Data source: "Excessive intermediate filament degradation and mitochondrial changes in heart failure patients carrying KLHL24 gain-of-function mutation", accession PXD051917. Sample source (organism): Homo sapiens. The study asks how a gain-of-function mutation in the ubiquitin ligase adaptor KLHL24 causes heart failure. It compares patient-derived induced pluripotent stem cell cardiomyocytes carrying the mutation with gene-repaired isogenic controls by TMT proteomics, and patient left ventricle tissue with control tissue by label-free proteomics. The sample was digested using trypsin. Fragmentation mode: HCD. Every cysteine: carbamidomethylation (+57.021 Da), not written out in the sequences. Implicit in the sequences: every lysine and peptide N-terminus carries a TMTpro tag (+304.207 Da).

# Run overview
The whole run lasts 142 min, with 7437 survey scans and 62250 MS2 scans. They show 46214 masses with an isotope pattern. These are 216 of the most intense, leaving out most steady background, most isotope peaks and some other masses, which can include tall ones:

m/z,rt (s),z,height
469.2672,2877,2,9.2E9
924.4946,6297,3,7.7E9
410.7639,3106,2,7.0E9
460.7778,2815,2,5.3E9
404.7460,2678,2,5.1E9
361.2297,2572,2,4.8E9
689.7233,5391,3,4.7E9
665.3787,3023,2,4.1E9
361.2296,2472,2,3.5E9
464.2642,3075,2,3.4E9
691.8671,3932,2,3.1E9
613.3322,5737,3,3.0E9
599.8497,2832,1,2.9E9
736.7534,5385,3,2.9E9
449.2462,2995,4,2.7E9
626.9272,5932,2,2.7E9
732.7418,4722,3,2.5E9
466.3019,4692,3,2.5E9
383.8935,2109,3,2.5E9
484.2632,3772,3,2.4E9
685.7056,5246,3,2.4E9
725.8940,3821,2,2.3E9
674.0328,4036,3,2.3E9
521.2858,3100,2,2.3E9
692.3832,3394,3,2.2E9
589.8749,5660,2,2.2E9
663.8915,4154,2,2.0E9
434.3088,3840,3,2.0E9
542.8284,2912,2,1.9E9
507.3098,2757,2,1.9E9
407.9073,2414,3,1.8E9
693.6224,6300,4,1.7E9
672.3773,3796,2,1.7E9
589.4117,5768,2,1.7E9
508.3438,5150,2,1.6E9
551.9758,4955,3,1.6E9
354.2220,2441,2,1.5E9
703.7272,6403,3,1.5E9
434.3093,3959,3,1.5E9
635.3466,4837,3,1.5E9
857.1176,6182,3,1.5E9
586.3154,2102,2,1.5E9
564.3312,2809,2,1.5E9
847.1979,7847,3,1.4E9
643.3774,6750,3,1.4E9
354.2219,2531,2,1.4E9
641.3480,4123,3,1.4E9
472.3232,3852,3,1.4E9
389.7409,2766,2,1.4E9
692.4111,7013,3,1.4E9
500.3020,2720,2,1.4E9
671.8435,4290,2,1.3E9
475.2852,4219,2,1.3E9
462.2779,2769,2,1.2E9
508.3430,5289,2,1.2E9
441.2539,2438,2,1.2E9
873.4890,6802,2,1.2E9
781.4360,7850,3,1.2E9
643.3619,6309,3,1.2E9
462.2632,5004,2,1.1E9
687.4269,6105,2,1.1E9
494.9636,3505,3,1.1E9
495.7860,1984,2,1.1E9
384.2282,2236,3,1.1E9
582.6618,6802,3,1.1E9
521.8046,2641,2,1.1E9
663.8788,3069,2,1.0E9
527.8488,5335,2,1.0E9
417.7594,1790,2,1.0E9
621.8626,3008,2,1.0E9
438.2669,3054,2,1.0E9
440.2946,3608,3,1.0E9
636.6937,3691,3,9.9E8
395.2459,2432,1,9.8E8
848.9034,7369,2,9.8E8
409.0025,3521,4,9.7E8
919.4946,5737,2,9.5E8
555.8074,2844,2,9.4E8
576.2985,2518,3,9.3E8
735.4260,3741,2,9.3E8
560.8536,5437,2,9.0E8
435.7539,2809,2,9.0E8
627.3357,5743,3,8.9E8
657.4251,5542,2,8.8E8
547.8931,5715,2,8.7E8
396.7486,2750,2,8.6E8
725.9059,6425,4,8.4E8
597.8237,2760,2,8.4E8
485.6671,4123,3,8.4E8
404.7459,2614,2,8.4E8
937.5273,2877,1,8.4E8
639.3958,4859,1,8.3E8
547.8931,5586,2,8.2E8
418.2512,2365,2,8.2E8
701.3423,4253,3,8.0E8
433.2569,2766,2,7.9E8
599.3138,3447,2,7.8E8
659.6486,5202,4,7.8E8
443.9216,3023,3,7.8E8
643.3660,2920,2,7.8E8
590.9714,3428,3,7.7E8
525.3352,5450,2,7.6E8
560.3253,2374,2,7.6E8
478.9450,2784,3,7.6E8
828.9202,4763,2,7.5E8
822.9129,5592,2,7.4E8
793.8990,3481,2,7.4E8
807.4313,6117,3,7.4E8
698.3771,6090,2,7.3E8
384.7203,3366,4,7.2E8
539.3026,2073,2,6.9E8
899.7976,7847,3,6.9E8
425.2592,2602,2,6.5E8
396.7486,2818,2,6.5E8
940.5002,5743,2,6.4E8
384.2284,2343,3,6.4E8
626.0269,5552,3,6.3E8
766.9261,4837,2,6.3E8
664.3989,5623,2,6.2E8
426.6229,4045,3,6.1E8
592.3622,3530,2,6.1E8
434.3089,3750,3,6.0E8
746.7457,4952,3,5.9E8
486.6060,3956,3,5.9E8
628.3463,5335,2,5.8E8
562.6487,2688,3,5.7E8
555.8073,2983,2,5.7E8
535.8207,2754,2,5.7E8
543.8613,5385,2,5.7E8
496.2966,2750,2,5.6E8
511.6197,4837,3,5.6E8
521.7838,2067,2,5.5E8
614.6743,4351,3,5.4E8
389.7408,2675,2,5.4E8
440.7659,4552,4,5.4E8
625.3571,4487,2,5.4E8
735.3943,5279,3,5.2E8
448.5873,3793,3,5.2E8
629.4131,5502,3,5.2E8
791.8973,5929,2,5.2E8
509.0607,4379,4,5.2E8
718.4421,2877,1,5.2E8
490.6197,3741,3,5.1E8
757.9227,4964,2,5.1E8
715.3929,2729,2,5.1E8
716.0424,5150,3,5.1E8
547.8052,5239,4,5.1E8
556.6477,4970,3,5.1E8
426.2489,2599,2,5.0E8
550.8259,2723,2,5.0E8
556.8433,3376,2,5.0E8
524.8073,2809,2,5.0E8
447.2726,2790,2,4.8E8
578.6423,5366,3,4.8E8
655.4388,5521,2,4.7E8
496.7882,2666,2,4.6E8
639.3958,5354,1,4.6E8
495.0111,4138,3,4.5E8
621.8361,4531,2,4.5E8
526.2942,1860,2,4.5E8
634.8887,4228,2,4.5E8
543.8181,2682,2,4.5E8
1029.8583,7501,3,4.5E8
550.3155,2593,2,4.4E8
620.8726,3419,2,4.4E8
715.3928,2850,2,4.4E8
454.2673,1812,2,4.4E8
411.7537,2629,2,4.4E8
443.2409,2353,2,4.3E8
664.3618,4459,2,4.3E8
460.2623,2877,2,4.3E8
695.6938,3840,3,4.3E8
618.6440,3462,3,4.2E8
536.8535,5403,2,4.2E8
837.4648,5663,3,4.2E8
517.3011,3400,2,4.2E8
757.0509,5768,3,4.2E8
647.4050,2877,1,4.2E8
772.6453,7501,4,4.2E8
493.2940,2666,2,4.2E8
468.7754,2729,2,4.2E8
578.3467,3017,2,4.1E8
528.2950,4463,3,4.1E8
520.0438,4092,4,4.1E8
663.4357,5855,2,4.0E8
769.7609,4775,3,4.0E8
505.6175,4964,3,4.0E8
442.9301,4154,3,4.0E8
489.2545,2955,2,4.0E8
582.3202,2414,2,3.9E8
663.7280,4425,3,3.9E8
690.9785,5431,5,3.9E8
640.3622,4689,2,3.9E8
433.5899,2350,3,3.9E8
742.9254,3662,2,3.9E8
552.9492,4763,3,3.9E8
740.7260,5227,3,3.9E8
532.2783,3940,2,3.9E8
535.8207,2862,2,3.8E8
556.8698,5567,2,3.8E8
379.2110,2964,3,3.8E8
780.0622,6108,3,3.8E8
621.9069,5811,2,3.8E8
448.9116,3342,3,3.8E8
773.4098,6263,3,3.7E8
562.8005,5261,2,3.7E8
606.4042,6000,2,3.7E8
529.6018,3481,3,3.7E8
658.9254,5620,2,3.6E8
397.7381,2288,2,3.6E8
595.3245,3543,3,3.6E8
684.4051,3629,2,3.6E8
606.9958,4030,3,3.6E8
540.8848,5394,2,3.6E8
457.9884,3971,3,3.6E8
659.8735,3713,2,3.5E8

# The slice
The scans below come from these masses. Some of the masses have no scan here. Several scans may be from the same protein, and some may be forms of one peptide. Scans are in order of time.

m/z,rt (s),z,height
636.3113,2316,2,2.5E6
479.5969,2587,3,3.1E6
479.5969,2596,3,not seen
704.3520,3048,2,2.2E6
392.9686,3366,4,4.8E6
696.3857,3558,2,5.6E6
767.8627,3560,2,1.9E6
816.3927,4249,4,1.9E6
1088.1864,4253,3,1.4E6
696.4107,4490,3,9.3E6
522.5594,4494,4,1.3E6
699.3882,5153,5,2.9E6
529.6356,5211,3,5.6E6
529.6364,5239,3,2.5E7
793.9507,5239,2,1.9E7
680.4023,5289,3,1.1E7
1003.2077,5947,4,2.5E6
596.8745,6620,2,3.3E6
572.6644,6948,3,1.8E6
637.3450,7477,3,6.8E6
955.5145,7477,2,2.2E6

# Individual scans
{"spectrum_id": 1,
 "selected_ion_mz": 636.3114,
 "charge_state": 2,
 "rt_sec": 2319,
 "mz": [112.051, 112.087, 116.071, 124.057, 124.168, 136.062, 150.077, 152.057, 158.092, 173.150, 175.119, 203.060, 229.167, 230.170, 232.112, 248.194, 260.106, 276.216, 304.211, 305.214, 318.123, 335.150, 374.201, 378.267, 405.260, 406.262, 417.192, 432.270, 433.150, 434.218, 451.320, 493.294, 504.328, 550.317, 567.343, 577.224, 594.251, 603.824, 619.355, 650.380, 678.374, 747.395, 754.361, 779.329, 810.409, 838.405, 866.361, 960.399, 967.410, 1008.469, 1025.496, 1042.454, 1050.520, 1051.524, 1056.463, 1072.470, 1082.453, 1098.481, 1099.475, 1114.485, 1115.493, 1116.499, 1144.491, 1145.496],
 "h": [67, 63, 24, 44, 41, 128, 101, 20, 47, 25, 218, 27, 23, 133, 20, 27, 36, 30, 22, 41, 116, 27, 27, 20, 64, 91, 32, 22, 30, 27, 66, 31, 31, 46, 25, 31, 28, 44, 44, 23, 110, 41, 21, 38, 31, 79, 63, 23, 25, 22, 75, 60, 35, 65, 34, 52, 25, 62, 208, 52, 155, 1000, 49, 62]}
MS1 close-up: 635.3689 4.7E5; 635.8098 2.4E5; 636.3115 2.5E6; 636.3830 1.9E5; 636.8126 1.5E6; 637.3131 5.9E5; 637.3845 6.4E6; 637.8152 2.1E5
Plausible peptides:
1. TSGQCVCR: 99%
Source protein: Laminin subunit alpha-1 (LAMA1, P25391)
Peak identities: imm R-NH3 112.087; y1-NH3 158.092; y1 175.119; whole tag 305.214; y2-NH3 318.123; y2 335.150; a1 378.267; b1 406.262; y3-NH3 417.192; int(SGQC) 433.150; y3 434.218; b2 493.294; b3 550.317; y4-NH3 577.224; y4 594.251; a4 650.380; b4 678.374; y6 779.329; a5 810.409; b5 838.405; y7 866.361

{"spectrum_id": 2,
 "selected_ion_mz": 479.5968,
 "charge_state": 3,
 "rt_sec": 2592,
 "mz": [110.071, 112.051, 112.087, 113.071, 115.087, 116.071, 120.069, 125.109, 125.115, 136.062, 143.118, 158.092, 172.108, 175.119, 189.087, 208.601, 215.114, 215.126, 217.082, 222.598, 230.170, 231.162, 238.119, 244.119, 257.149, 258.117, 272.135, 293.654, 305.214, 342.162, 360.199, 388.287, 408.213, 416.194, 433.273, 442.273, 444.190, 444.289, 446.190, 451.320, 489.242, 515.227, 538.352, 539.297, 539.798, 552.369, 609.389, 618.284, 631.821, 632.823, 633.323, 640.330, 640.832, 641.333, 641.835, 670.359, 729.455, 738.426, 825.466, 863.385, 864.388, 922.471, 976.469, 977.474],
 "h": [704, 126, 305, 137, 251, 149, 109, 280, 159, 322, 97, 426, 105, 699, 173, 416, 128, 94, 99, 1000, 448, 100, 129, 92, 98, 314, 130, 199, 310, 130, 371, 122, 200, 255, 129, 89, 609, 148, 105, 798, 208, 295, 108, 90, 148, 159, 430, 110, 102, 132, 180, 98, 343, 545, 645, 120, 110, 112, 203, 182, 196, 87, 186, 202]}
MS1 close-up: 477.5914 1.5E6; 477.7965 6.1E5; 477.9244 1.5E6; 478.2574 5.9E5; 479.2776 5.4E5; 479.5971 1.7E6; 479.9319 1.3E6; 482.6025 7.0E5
Plausible peptides:
1. RLGSTEEAGGR: 99%
Source protein: Transmembrane protein 41A (TMEM41A, Q96HV5)
Peak identities: imm R-NH3 112.087; y1-NH3 158.092; y1 175.119; y2-NH3 215.114; b1 2+ 231.162; y3-NH3 272.135; whole tag 305.214; y4 360.199; y5 489.242; b7 2+ 539.297; y6 618.284; y9 863.385; y9 M+1 864.388; y10 976.469; y10 M+1 977.474

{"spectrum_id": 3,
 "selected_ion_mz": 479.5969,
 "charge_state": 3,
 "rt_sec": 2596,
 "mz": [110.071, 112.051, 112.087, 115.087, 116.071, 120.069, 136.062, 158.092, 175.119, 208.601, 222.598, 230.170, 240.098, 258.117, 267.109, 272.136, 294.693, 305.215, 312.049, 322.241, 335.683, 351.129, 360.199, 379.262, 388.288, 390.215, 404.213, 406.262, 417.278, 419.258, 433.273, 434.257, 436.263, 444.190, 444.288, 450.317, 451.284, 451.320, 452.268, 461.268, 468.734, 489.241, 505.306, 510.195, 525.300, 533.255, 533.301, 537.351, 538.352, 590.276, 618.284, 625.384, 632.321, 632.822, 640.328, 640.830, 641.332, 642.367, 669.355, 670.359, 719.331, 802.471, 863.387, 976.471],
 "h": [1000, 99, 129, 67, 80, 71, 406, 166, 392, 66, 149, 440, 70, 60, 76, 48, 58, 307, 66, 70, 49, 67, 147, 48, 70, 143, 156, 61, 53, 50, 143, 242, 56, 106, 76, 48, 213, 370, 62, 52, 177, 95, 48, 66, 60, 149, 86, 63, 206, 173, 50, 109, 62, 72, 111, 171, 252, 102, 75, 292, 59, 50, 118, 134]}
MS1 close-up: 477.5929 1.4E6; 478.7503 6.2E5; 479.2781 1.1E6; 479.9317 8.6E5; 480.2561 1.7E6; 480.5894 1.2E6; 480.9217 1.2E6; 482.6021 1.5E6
The same precursor as scan 2 and at about the same time. Recurring here: scan 2's y1, y4, y5, y6, y9 and y10.
Plausible peptides:
1. RLGSTEEAGGR: 90%
Source protein: Transmembrane protein 41A (TMEM41A, Q96HV5)
Peak identities: imm R-NH3 112.087; y1-NH3 158.092; y1 175.119; y3-NH3 272.136; whole tag 305.215; y4 360.199; y5 489.241; y6 618.284; y7 719.331; b5-NH3 802.471; y9 863.387; y10 976.471

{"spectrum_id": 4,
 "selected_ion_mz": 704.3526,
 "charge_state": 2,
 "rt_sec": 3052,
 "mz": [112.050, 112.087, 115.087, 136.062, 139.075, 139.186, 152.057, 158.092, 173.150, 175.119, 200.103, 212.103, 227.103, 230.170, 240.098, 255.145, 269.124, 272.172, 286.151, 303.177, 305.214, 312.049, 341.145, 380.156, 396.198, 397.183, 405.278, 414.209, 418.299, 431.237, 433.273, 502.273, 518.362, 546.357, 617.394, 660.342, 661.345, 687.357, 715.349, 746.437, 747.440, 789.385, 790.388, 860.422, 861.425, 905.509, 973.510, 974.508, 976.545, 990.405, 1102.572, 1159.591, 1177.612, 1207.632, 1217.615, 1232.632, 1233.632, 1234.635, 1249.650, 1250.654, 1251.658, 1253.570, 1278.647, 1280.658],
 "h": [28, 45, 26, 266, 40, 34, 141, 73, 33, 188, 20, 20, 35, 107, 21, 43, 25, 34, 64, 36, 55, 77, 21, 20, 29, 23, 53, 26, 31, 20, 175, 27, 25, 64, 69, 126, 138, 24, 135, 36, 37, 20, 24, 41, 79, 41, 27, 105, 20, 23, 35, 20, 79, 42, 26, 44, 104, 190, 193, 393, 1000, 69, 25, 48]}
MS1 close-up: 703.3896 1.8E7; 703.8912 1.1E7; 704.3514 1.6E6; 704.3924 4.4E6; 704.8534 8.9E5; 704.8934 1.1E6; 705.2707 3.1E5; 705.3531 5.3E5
Plausible peptides:
1. ICDGNSANPR: 90%
Source protein: Laminin subunit alpha-1 (LAMA1, P25391)
Peak identities: imm R-NH3 112.087; y1-NH3 158.092; y1 175.119; y2-NH3 255.145; y2 272.172; whole tag 305.214; b1 418.299; y7 715.349; y9 990.405
Probably mixed in: QLAEGTAQQR (2+, m/z 703.39): y2 303.177; y3 431.237; y4 502.273; b2 546.357; b3 617.394; y6 660.342; b4 746.437; y7 789.385; y8 860.422; y9 973.510

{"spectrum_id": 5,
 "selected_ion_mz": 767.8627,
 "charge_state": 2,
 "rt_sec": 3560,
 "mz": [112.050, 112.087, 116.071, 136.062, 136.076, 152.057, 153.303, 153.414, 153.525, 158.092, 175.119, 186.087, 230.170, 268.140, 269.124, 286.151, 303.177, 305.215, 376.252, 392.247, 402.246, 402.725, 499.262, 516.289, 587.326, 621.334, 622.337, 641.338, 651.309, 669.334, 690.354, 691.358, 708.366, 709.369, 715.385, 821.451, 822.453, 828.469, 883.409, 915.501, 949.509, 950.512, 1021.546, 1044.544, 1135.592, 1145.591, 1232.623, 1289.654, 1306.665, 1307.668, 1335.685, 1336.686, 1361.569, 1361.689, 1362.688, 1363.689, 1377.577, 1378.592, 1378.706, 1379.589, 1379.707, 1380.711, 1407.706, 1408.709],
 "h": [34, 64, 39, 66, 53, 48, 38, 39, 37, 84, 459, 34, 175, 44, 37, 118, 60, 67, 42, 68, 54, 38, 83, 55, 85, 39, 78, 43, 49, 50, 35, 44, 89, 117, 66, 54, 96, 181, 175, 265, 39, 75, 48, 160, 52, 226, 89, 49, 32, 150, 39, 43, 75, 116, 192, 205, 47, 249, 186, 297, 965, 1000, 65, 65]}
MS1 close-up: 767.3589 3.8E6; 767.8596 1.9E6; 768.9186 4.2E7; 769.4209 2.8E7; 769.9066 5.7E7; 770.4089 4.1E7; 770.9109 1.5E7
Plausible peptides:
1. ACDQCSLGYR with an M+1 precursor: 30%
Source protein: Laminin subunit alpha-1 (LAMA1, P25391), if the peptide is right
Peak identities: imm R-NH3 112.087; imm Y 136.076; y1-NH3 158.092; y1 175.119; whole tag 305.215; b1 376.252; b3 651.309; y7 883.409

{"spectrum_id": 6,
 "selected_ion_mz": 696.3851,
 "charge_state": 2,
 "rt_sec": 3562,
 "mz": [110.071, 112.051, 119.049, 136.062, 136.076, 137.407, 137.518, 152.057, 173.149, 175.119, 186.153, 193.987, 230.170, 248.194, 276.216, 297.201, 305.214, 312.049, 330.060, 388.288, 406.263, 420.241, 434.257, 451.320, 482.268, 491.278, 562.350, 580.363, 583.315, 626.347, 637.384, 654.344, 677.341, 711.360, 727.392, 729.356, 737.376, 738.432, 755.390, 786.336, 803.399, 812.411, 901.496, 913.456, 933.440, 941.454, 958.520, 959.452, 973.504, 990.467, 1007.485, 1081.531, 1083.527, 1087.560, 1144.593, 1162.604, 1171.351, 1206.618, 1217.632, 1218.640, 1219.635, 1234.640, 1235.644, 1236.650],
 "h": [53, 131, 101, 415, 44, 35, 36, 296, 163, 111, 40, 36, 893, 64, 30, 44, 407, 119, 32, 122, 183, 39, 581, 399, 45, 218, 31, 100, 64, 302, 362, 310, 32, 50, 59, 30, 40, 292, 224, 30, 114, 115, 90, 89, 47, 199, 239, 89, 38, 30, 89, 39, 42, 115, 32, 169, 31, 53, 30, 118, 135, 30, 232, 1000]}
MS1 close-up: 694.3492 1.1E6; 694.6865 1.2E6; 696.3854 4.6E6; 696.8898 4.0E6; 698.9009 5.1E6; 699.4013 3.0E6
Plausible peptides:
1. EGYTGEK: 95%
Source protein: Laminin subunit alpha-1 (LAMA1, P25391)
Peak identities: imm Y 136.076; whole tag 305.214; a1 406.263; b1 434.257; y1 451.320; b2 491.278; y2-H2O 562.350; y2 580.363; a3 626.347; y3 637.384; b3 654.344; a4 727.392; b4-H2O 737.376; y4 738.432; b4 755.390; b5 812.411; y5 901.496; a6 913.456; b6 941.454; y6 958.520

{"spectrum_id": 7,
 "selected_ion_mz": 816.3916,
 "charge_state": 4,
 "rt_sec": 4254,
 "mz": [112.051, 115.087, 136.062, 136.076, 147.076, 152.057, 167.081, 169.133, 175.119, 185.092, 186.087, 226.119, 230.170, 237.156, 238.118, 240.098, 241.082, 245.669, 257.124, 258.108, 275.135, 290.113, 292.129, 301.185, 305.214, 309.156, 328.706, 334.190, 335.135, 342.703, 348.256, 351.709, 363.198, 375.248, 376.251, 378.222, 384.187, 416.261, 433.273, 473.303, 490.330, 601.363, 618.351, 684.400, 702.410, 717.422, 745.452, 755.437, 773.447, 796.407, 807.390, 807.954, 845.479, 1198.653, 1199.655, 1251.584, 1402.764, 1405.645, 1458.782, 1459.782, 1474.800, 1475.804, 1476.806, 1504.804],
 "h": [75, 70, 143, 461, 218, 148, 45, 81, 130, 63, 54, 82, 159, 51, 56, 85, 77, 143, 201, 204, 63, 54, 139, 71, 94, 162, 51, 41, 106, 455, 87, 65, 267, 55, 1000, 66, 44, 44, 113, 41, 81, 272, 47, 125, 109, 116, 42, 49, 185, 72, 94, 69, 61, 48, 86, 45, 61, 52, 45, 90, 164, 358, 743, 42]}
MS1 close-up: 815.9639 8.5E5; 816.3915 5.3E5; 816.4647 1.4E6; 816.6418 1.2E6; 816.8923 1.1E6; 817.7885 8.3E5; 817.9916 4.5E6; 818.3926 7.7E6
Plausible peptides:
1. APQTAPSAQQQRPYGYEQGQYGNYQQ: 90%
Source protein: Calcium-responsive transactivator (SS18L1, O75177)
Peak identities: imm Y 136.076; y1 147.076; y2-H2O 257.124; y2-NH3 258.108; y2 275.135; whole tag 305.214; int(YGN) 335.135; a1 348.256; b1 376.251; int(PSAQ) 384.187; b2 473.303; b3 601.363; b4-H2O 684.400; b4 702.410; a5 745.452; b5-H2O 755.437; b5 773.447
Probably mixed in: QANVQIQEIQR (2+, m/z 815.96): y1 175.119; y3 416.261; b3 618.351; b4 717.422; b5 845.479; y10 1198.653

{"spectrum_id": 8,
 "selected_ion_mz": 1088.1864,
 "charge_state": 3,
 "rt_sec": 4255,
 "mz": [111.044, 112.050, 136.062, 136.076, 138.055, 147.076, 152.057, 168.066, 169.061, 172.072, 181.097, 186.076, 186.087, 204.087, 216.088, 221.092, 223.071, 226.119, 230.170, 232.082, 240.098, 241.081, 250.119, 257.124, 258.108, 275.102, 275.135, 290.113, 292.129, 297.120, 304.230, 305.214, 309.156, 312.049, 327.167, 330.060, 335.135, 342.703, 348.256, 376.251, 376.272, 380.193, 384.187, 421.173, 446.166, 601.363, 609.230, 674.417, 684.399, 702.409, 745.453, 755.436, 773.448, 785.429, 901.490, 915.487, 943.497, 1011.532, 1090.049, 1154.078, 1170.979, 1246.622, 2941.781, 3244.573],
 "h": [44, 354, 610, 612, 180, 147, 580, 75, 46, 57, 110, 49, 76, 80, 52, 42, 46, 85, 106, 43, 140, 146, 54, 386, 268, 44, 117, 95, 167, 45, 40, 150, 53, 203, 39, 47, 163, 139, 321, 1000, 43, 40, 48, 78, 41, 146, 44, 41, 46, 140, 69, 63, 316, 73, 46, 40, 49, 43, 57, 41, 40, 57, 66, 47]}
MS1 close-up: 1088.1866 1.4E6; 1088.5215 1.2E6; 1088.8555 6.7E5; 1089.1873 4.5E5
Same neutral mass as scan 7, at another charge and at about the same time. Recurring here: that scan's b1, b3, b4, b5, y1 and y2.
Plausible peptides:
1. APQTAPSAQQQRPYGYEQGQYGNYQQ: 90%
Source protein: Calcium-responsive transactivator (SS18L1, O75177)
Peak identities: imm Y 136.076; y1 147.076; y2-H2O 257.124; y2-NH3 258.108; y2 275.135; whole tag 305.214; int(PQT-H2O) 309.156; int(PQT) 327.167; int(YGN) 335.135; a1 348.256; b1 376.251; int(PSAQ) 384.187; y3-NH3 421.173; b3 601.363; a4 674.417; b4-H2O 684.399; b4 702.409; a5 745.453; b5-H2O 755.436; b5 773.448; b15 2+ 943.497

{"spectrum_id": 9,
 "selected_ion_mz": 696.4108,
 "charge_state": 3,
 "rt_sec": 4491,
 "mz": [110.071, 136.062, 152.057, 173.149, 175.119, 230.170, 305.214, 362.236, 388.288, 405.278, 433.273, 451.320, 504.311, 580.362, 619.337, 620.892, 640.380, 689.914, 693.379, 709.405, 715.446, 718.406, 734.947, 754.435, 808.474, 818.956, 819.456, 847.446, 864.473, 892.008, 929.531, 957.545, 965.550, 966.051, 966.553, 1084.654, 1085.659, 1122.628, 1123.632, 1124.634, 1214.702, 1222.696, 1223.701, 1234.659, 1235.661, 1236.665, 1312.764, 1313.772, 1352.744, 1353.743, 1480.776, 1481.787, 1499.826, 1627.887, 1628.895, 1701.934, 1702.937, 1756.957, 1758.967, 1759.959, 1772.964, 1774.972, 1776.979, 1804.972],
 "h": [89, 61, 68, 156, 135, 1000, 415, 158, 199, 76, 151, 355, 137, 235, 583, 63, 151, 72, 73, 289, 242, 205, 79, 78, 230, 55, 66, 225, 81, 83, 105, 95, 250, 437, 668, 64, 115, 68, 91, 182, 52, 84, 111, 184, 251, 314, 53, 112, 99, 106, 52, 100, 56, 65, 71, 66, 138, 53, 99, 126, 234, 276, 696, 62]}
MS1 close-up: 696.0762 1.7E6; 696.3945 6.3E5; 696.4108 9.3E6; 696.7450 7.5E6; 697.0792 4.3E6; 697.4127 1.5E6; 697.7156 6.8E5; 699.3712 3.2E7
Plausible peptides:
1. GAADVEKVEEK: 99%
Source protein: Chromodomain-helicase-DNA-binding protein 4 (CHD4, Q14839)
Peak identities: whole tag 305.214; b1 362.236; a2 405.278; b2 433.273; y1 451.320; b3 504.311; y2 580.362; b4 619.337; y5 2+ 620.892; b7 2+ 640.380; b8 2+ 689.914; y3 709.405; b5 718.406; y7 2+ 734.947; b9 2+ 754.435; y4 808.474; b10 2+ 818.956; a6 819.456; b6 847.446

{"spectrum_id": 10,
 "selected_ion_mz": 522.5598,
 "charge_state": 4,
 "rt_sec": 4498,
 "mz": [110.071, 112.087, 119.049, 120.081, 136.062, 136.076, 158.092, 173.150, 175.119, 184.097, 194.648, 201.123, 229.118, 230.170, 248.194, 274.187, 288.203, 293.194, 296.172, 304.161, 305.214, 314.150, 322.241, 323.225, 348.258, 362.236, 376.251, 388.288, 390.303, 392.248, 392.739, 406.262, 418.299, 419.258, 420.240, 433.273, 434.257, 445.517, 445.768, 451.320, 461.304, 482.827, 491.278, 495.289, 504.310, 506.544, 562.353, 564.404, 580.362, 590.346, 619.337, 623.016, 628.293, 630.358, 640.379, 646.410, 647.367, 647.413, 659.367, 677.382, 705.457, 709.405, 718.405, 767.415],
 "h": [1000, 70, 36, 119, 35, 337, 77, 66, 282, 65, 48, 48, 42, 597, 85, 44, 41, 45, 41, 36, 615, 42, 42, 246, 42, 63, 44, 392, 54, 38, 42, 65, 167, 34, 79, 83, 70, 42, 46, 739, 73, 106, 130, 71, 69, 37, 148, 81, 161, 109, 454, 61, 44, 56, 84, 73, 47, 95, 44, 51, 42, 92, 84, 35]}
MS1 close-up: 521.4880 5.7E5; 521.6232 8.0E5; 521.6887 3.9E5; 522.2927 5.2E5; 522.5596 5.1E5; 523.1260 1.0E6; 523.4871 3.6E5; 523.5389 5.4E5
Same neutral mass as scan 9, at another charge and at about the same time. The peaks in common include scan 9's b2, b3, b4, b5, b7 2+, y1, y2 and y3.
Plausible peptides:
1. GAADVEKVEEK: 99%
Source protein: Chromodomain-helicase-DNA-binding protein 4 (CHD4, Q14839)
Peak identities: whole tag 305.214; b1 362.236; b2 433.273; y1 451.320; b3 504.310; y2-H2O 562.353; y2 580.362; b4 619.337; b7 2+ 640.379; y3 709.405; b5 718.405

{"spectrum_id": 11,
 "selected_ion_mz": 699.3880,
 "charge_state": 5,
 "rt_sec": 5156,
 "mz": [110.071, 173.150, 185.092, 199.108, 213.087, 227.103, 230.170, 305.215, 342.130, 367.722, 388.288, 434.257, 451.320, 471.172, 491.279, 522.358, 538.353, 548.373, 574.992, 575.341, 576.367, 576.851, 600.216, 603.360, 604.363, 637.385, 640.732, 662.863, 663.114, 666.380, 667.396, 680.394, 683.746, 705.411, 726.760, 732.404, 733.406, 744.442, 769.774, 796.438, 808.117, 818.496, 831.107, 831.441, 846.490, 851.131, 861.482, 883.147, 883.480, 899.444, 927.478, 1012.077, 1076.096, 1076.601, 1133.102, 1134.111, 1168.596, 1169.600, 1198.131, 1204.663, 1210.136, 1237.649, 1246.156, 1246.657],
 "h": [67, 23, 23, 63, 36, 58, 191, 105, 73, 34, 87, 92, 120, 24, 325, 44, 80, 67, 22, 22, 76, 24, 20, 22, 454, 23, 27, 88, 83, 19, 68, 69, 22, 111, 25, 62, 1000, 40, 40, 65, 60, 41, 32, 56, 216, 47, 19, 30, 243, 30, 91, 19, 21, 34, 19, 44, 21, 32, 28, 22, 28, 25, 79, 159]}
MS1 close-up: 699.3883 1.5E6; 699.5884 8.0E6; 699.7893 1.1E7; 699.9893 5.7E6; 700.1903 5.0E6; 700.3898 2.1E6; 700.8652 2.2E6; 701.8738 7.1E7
Plausible peptides: unidentified

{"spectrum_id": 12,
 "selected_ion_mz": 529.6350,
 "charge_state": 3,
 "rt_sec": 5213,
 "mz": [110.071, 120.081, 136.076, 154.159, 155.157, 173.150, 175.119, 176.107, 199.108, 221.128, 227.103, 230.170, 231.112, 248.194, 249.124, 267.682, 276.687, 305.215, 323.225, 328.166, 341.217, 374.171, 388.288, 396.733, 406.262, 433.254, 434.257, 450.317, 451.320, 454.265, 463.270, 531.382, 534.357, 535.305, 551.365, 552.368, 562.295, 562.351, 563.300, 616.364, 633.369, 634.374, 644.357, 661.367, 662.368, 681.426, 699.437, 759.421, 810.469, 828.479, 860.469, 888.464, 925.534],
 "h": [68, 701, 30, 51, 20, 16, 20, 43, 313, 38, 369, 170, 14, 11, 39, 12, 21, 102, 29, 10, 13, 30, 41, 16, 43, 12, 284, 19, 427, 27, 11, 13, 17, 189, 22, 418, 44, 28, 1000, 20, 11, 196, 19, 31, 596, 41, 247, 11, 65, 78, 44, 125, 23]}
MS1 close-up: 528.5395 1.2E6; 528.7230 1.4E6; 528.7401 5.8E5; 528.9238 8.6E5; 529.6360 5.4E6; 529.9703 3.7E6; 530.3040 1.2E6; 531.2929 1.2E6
Plausible peptides:
1. EEVPEFTK: 99%
Source protein: NADPH--cytochrome P450 reductase (POR, P16435)
Peak identities: imm F 120.081; int(PE-CO) 199.108; int(FT-CO) 221.128; int(PE) 227.103; int(FT-H2O) 231.112; int(FT) 249.124; y2-H2O 2+ 267.682; y2 2+ 276.687; whole tag 305.215; y3-H2O 2+ 341.217; int(PEF) 374.171; a1 406.262; b1 434.257; y1 451.320; y5-H2O 2+ 454.265; y5 2+ 463.270; y2-H2O 534.357; a2 535.305; y2 552.368; b2 563.300; a3 634.374; b3-H2O 644.357; b3 662.368; y3-H2O 681.426; y3 699.437; b4 759.421; y4-H2O 810.469; y4 828.479; a5 860.469; b5 888.464; y5 925.534

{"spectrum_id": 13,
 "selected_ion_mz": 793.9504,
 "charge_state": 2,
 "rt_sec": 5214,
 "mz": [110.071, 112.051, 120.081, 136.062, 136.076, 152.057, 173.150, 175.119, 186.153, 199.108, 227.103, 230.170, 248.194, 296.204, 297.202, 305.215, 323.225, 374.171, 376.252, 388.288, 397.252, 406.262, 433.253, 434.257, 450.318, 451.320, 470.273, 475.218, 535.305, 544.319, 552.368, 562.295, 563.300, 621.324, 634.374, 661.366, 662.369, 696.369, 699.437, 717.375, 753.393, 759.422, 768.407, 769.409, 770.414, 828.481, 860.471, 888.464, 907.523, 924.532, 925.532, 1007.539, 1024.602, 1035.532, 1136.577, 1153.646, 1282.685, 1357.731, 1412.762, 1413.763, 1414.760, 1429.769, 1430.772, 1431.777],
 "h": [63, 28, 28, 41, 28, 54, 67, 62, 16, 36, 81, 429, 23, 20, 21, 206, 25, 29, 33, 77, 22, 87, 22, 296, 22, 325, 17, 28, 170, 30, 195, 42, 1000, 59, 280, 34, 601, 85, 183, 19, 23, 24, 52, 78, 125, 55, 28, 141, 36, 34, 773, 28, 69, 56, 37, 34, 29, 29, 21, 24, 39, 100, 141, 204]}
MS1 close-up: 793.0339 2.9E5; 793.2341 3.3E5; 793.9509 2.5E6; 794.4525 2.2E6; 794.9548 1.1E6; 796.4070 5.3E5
Same neutral mass as scan 12, at another charge and at about the same time. The peaks in common include that scan's b3, b4, b5, y1, y2, y3, y4 and y5.
Plausible peptides:
1. EEVPEFTK: 99%
Source protein: NADPH--cytochrome P450 reductase (POR, P16435)
Peak identities: imm F 120.081; int(PE-CO) 199.108; int(PE) 227.103; whole tag 305.215; int(PEF) 374.171; a1 406.262; b1 434.257; y1 451.320; int(PEFT) 475.218; a2 535.305; y2 552.368; b2 563.300; a3 634.374; b3 662.369; y3 699.437; b4 759.422; y4 828.481; a5 860.471; b5 888.464; y5-H2O 907.523; y5 925.532; a6 1007.539; y6 1024.602; b6 1035.532; b7 1136.577; y7 1153.646

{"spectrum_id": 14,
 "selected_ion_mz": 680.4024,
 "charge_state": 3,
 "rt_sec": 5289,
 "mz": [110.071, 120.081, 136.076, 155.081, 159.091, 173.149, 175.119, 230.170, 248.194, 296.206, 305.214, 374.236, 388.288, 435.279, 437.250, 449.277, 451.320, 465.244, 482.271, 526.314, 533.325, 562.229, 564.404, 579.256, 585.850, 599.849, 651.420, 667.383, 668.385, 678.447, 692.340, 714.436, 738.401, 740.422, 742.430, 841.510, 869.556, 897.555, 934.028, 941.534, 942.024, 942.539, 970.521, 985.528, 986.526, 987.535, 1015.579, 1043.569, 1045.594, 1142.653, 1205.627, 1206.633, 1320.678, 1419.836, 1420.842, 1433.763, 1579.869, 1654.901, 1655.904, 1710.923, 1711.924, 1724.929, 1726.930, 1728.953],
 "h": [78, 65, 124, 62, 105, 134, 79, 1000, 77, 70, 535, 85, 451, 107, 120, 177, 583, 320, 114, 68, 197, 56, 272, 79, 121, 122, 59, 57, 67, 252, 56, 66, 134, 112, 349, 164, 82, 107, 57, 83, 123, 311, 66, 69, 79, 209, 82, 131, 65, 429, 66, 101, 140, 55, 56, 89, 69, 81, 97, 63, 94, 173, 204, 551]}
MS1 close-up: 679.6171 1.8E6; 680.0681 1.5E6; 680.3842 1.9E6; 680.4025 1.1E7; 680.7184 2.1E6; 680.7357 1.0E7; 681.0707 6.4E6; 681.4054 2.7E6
Plausible peptides:
1. CKPGFYNLK: 99%
Source protein: Laminin subunit alpha-1 (LAMA1, P25391)
Peak identities: imm F 120.081; imm Y 136.076; whole tag 305.214; a1 437.250; b2 2+ 449.277; y1 451.320; b1 465.244; b4 2+ 526.314; y2 564.404; int(PGFYN) 579.256; b5 2+ 599.849; y3 678.447; int(PGFYNL) 692.340; b7 2+ 738.401; y4 841.510; a2 869.556; b2 897.555; y6 1045.594; y7 1142.653

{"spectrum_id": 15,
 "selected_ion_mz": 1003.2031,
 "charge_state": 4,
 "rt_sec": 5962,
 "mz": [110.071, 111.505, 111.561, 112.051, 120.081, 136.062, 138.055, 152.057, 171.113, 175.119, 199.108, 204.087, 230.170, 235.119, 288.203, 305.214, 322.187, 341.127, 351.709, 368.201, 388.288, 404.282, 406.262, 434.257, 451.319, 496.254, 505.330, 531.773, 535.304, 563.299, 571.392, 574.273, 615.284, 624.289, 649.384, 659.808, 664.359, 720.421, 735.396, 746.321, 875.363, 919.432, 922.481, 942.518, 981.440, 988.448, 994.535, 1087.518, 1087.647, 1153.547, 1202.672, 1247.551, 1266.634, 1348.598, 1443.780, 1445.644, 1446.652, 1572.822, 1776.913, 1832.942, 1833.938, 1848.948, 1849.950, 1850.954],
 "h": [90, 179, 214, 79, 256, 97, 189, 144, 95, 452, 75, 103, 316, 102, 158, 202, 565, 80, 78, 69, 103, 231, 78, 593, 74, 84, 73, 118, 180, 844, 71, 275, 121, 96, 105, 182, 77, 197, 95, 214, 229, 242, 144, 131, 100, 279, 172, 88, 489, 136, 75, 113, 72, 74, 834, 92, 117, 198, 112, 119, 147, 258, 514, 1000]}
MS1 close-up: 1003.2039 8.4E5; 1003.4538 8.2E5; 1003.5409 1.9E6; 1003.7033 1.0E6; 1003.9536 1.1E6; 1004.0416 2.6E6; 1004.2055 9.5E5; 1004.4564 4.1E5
Plausible peptides:
1. VTGSASDCALCACPHSPPASFSPTCVLEGDHDFR: 99%
Source protein: Laminin subunit alpha-1 (LAMA1, P25391)
Peak identities: imm H 110.071; imm F 120.081; y1 175.119; whole tag 305.214; y2 322.187; b1 404.282; b2 505.330; y4 574.273; b4 649.384; b5 720.421; y6 746.321; y7 875.363; b7 922.481; y8 988.448; y9 1087.518; b9 1153.547; y10 1247.551; b10 1266.634; y11 1348.598; y12 1445.644; y12 M+1 1446.652

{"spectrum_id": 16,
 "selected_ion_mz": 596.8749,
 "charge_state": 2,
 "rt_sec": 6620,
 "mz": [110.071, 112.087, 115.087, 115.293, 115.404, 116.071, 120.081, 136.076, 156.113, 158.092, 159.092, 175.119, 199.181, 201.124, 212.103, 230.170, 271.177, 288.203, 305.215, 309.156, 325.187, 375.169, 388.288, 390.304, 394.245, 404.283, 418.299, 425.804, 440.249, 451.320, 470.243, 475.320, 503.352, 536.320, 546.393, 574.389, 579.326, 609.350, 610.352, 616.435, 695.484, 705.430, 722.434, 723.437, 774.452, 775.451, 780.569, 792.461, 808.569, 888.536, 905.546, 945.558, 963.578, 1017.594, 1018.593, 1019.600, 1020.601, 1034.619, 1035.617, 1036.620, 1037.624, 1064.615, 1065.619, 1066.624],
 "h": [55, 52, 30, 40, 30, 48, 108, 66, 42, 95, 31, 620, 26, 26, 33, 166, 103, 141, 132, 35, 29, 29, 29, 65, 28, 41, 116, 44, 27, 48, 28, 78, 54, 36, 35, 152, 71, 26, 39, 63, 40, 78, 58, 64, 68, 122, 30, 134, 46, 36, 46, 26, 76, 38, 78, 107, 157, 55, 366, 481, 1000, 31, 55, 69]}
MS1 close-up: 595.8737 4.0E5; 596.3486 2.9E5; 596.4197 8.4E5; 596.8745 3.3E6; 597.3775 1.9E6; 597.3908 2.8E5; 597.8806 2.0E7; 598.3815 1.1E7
Plausible peptides:
1. IGVMSLIR: 99%
Source protein: Chromodomain-helicase-DNA-binding protein 4 (CHD4, Q14839)
Peak identities: imm R-NH3 112.087; y1-NH3 158.092; y1 175.119; y2-NH3 271.177; y2 288.203; whole tag 305.215; int(GVMS) 375.169; a1 390.304; b1 418.299; b2 475.320; a3 546.393; b3 574.389; b4 705.430; b5-H2O 774.452; y7 775.451; b5 792.461; b6 905.546

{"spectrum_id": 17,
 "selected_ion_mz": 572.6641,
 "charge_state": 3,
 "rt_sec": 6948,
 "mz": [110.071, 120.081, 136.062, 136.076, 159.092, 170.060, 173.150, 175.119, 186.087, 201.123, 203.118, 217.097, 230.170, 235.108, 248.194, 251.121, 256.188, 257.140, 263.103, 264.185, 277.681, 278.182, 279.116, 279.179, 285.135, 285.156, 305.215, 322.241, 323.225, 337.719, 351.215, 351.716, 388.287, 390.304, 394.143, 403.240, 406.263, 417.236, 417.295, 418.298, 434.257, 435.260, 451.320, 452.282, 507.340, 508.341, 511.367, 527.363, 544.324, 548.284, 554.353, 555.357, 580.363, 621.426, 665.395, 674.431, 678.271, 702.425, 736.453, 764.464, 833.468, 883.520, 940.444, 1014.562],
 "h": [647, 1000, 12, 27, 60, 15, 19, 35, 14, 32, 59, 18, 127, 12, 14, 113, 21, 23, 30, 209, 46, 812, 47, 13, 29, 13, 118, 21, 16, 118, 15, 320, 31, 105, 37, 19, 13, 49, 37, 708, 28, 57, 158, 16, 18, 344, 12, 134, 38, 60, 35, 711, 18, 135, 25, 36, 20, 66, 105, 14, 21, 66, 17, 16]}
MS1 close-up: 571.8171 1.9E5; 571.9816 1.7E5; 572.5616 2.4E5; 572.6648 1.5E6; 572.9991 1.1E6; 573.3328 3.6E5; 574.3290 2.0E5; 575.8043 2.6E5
Plausible peptides:
1. LHFMFDLGK: 99%
Source protein: Laminin subunit alpha-1 (LAMA1, P25391)
Peak identities: imm H 110.071; imm F 120.081; int(FD-CO) 235.108; int(FM-CO) 251.121; int(HF-CO) 257.140; int(FD) 263.103; b2 2+ 278.182; int(FM) 279.116; int(HF) 285.135; whole tag 305.215; b3 2+ 351.716; a1 390.304; int(MFD) 394.143; b4 2+ 417.236; b1 418.298; y1 451.320; y2 508.341; a2 527.363; b6 2+ 548.284; b2 555.357; y3 621.426; a3 674.431; b3 702.425; y4 736.453; b4 833.468; y5 883.520; y6 1014.562

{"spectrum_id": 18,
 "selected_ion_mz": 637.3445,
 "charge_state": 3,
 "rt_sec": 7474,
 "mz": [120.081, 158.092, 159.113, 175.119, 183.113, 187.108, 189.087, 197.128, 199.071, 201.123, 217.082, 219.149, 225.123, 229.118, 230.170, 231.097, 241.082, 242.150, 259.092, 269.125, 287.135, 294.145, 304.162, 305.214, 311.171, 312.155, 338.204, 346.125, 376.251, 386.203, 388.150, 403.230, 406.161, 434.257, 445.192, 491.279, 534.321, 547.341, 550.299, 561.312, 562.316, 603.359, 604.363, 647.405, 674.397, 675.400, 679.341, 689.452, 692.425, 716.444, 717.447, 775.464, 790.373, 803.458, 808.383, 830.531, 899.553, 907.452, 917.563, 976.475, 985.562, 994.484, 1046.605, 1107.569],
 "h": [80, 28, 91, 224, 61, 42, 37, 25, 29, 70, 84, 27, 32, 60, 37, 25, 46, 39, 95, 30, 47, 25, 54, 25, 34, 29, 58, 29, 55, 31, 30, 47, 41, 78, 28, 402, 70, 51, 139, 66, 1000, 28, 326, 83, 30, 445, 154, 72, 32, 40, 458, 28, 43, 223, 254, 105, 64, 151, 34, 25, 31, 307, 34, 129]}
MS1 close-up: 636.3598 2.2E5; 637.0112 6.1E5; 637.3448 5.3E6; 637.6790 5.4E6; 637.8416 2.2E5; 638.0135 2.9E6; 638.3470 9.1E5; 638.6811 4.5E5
Plausible peptides:
1. ADALQLSVEEFVER: 99%
Source protein: Bifunctional arginine demethylase and lysyl-hydroxylase JMJD6 (JMJD6, Q6NYC1)
Peak identities: imm F 120.081; y1-NH3 158.092; int(SV-CO) 159.113; y1 175.119; int(LS-H2O) 183.113; int(SV) 187.108; int(LS) 201.123; int(VE) 229.118; int(EE-CO) 231.097; int(EE-H2O) 241.082; int(LQ) 242.150; int(EE) 259.092; y2-NH3 287.135; y2 304.162; whole tag 305.214; b1 376.251; y3-NH3 386.203; int(EEF-H2O) 388.150; y3 403.230; int(EEF) 406.161; int(SVEE) 445.192; b2 491.279; a3 534.321; y4 550.299; b3 562.316; a4 647.405; b4 675.400; y5 679.341; a5 775.464; y6-H2O 790.373; b5 803.458; y6 808.383; y7 907.452; y8-H2O 976.475; b7-H2O 985.562; y8 994.484; y9 1107.569

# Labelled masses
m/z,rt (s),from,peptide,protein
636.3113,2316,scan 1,TSGQCVCR,LAMA1
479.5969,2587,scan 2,RLGSTEEAGGR,TMEM41A
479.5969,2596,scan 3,RLGSTEEAGGR,TMEM41A
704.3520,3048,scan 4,ICDGNSANPR,LAMA1
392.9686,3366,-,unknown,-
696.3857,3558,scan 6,EGYTGEK,LAMA1
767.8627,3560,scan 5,ACDQCSLGYR with an M+1 precursor (only a guess),"LAMA1, if the peptide is right"
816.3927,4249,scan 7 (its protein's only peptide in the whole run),APQTAPSAQQQRPYGYEQGQYGNYQQ,SS18L1 (rests on one peptide)
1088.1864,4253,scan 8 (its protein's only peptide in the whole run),APQTAPSAQQQRPYGYEQGQYGNYQQ,SS18L1 (rests on one peptide)
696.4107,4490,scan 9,GAADVEKVEEK,CHD4
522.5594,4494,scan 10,GAADVEKVEEK,CHD4
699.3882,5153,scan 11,unknown,-
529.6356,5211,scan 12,EEVPEFTK,POR
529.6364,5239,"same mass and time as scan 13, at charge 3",EEVPEFTK,POR
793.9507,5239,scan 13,EEVPEFTK,POR
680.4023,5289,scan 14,CKPGFYNLK,LAMA1
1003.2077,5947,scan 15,VTGSASDCALCACPHSPPASFSPTCVLEGDHDFR,LAMA1
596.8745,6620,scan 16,IGVMSLIR,CHD4
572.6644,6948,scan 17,LHFMFDLGK,LAMA1
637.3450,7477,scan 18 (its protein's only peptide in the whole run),ADALQLSVEEFVER,JMJD6 (rests on one peptide)
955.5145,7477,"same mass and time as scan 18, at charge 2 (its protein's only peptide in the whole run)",ADALQLSVEEFVER,JMJD6 (rests on one peptide)

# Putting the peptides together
- Scans 1, 4, 6, 14, 15 and 17: 6 peptides of Laminin subunit alpha-1 (LAMA1, P25391). These scans cover residues 68-77, 431-437, 485-493, 1442-1475, 1524-1531 and 2773-2781 of its 3075 residues. Scan 5 may belong here too.
- Scans 9, 10 and 16: 2 peptides of Chromodomain-helicase-DNA-binding protein 4 (CHD4, Q14839). These scans cover residues 1496-1503 and 1637-1647 of its 1912 residues.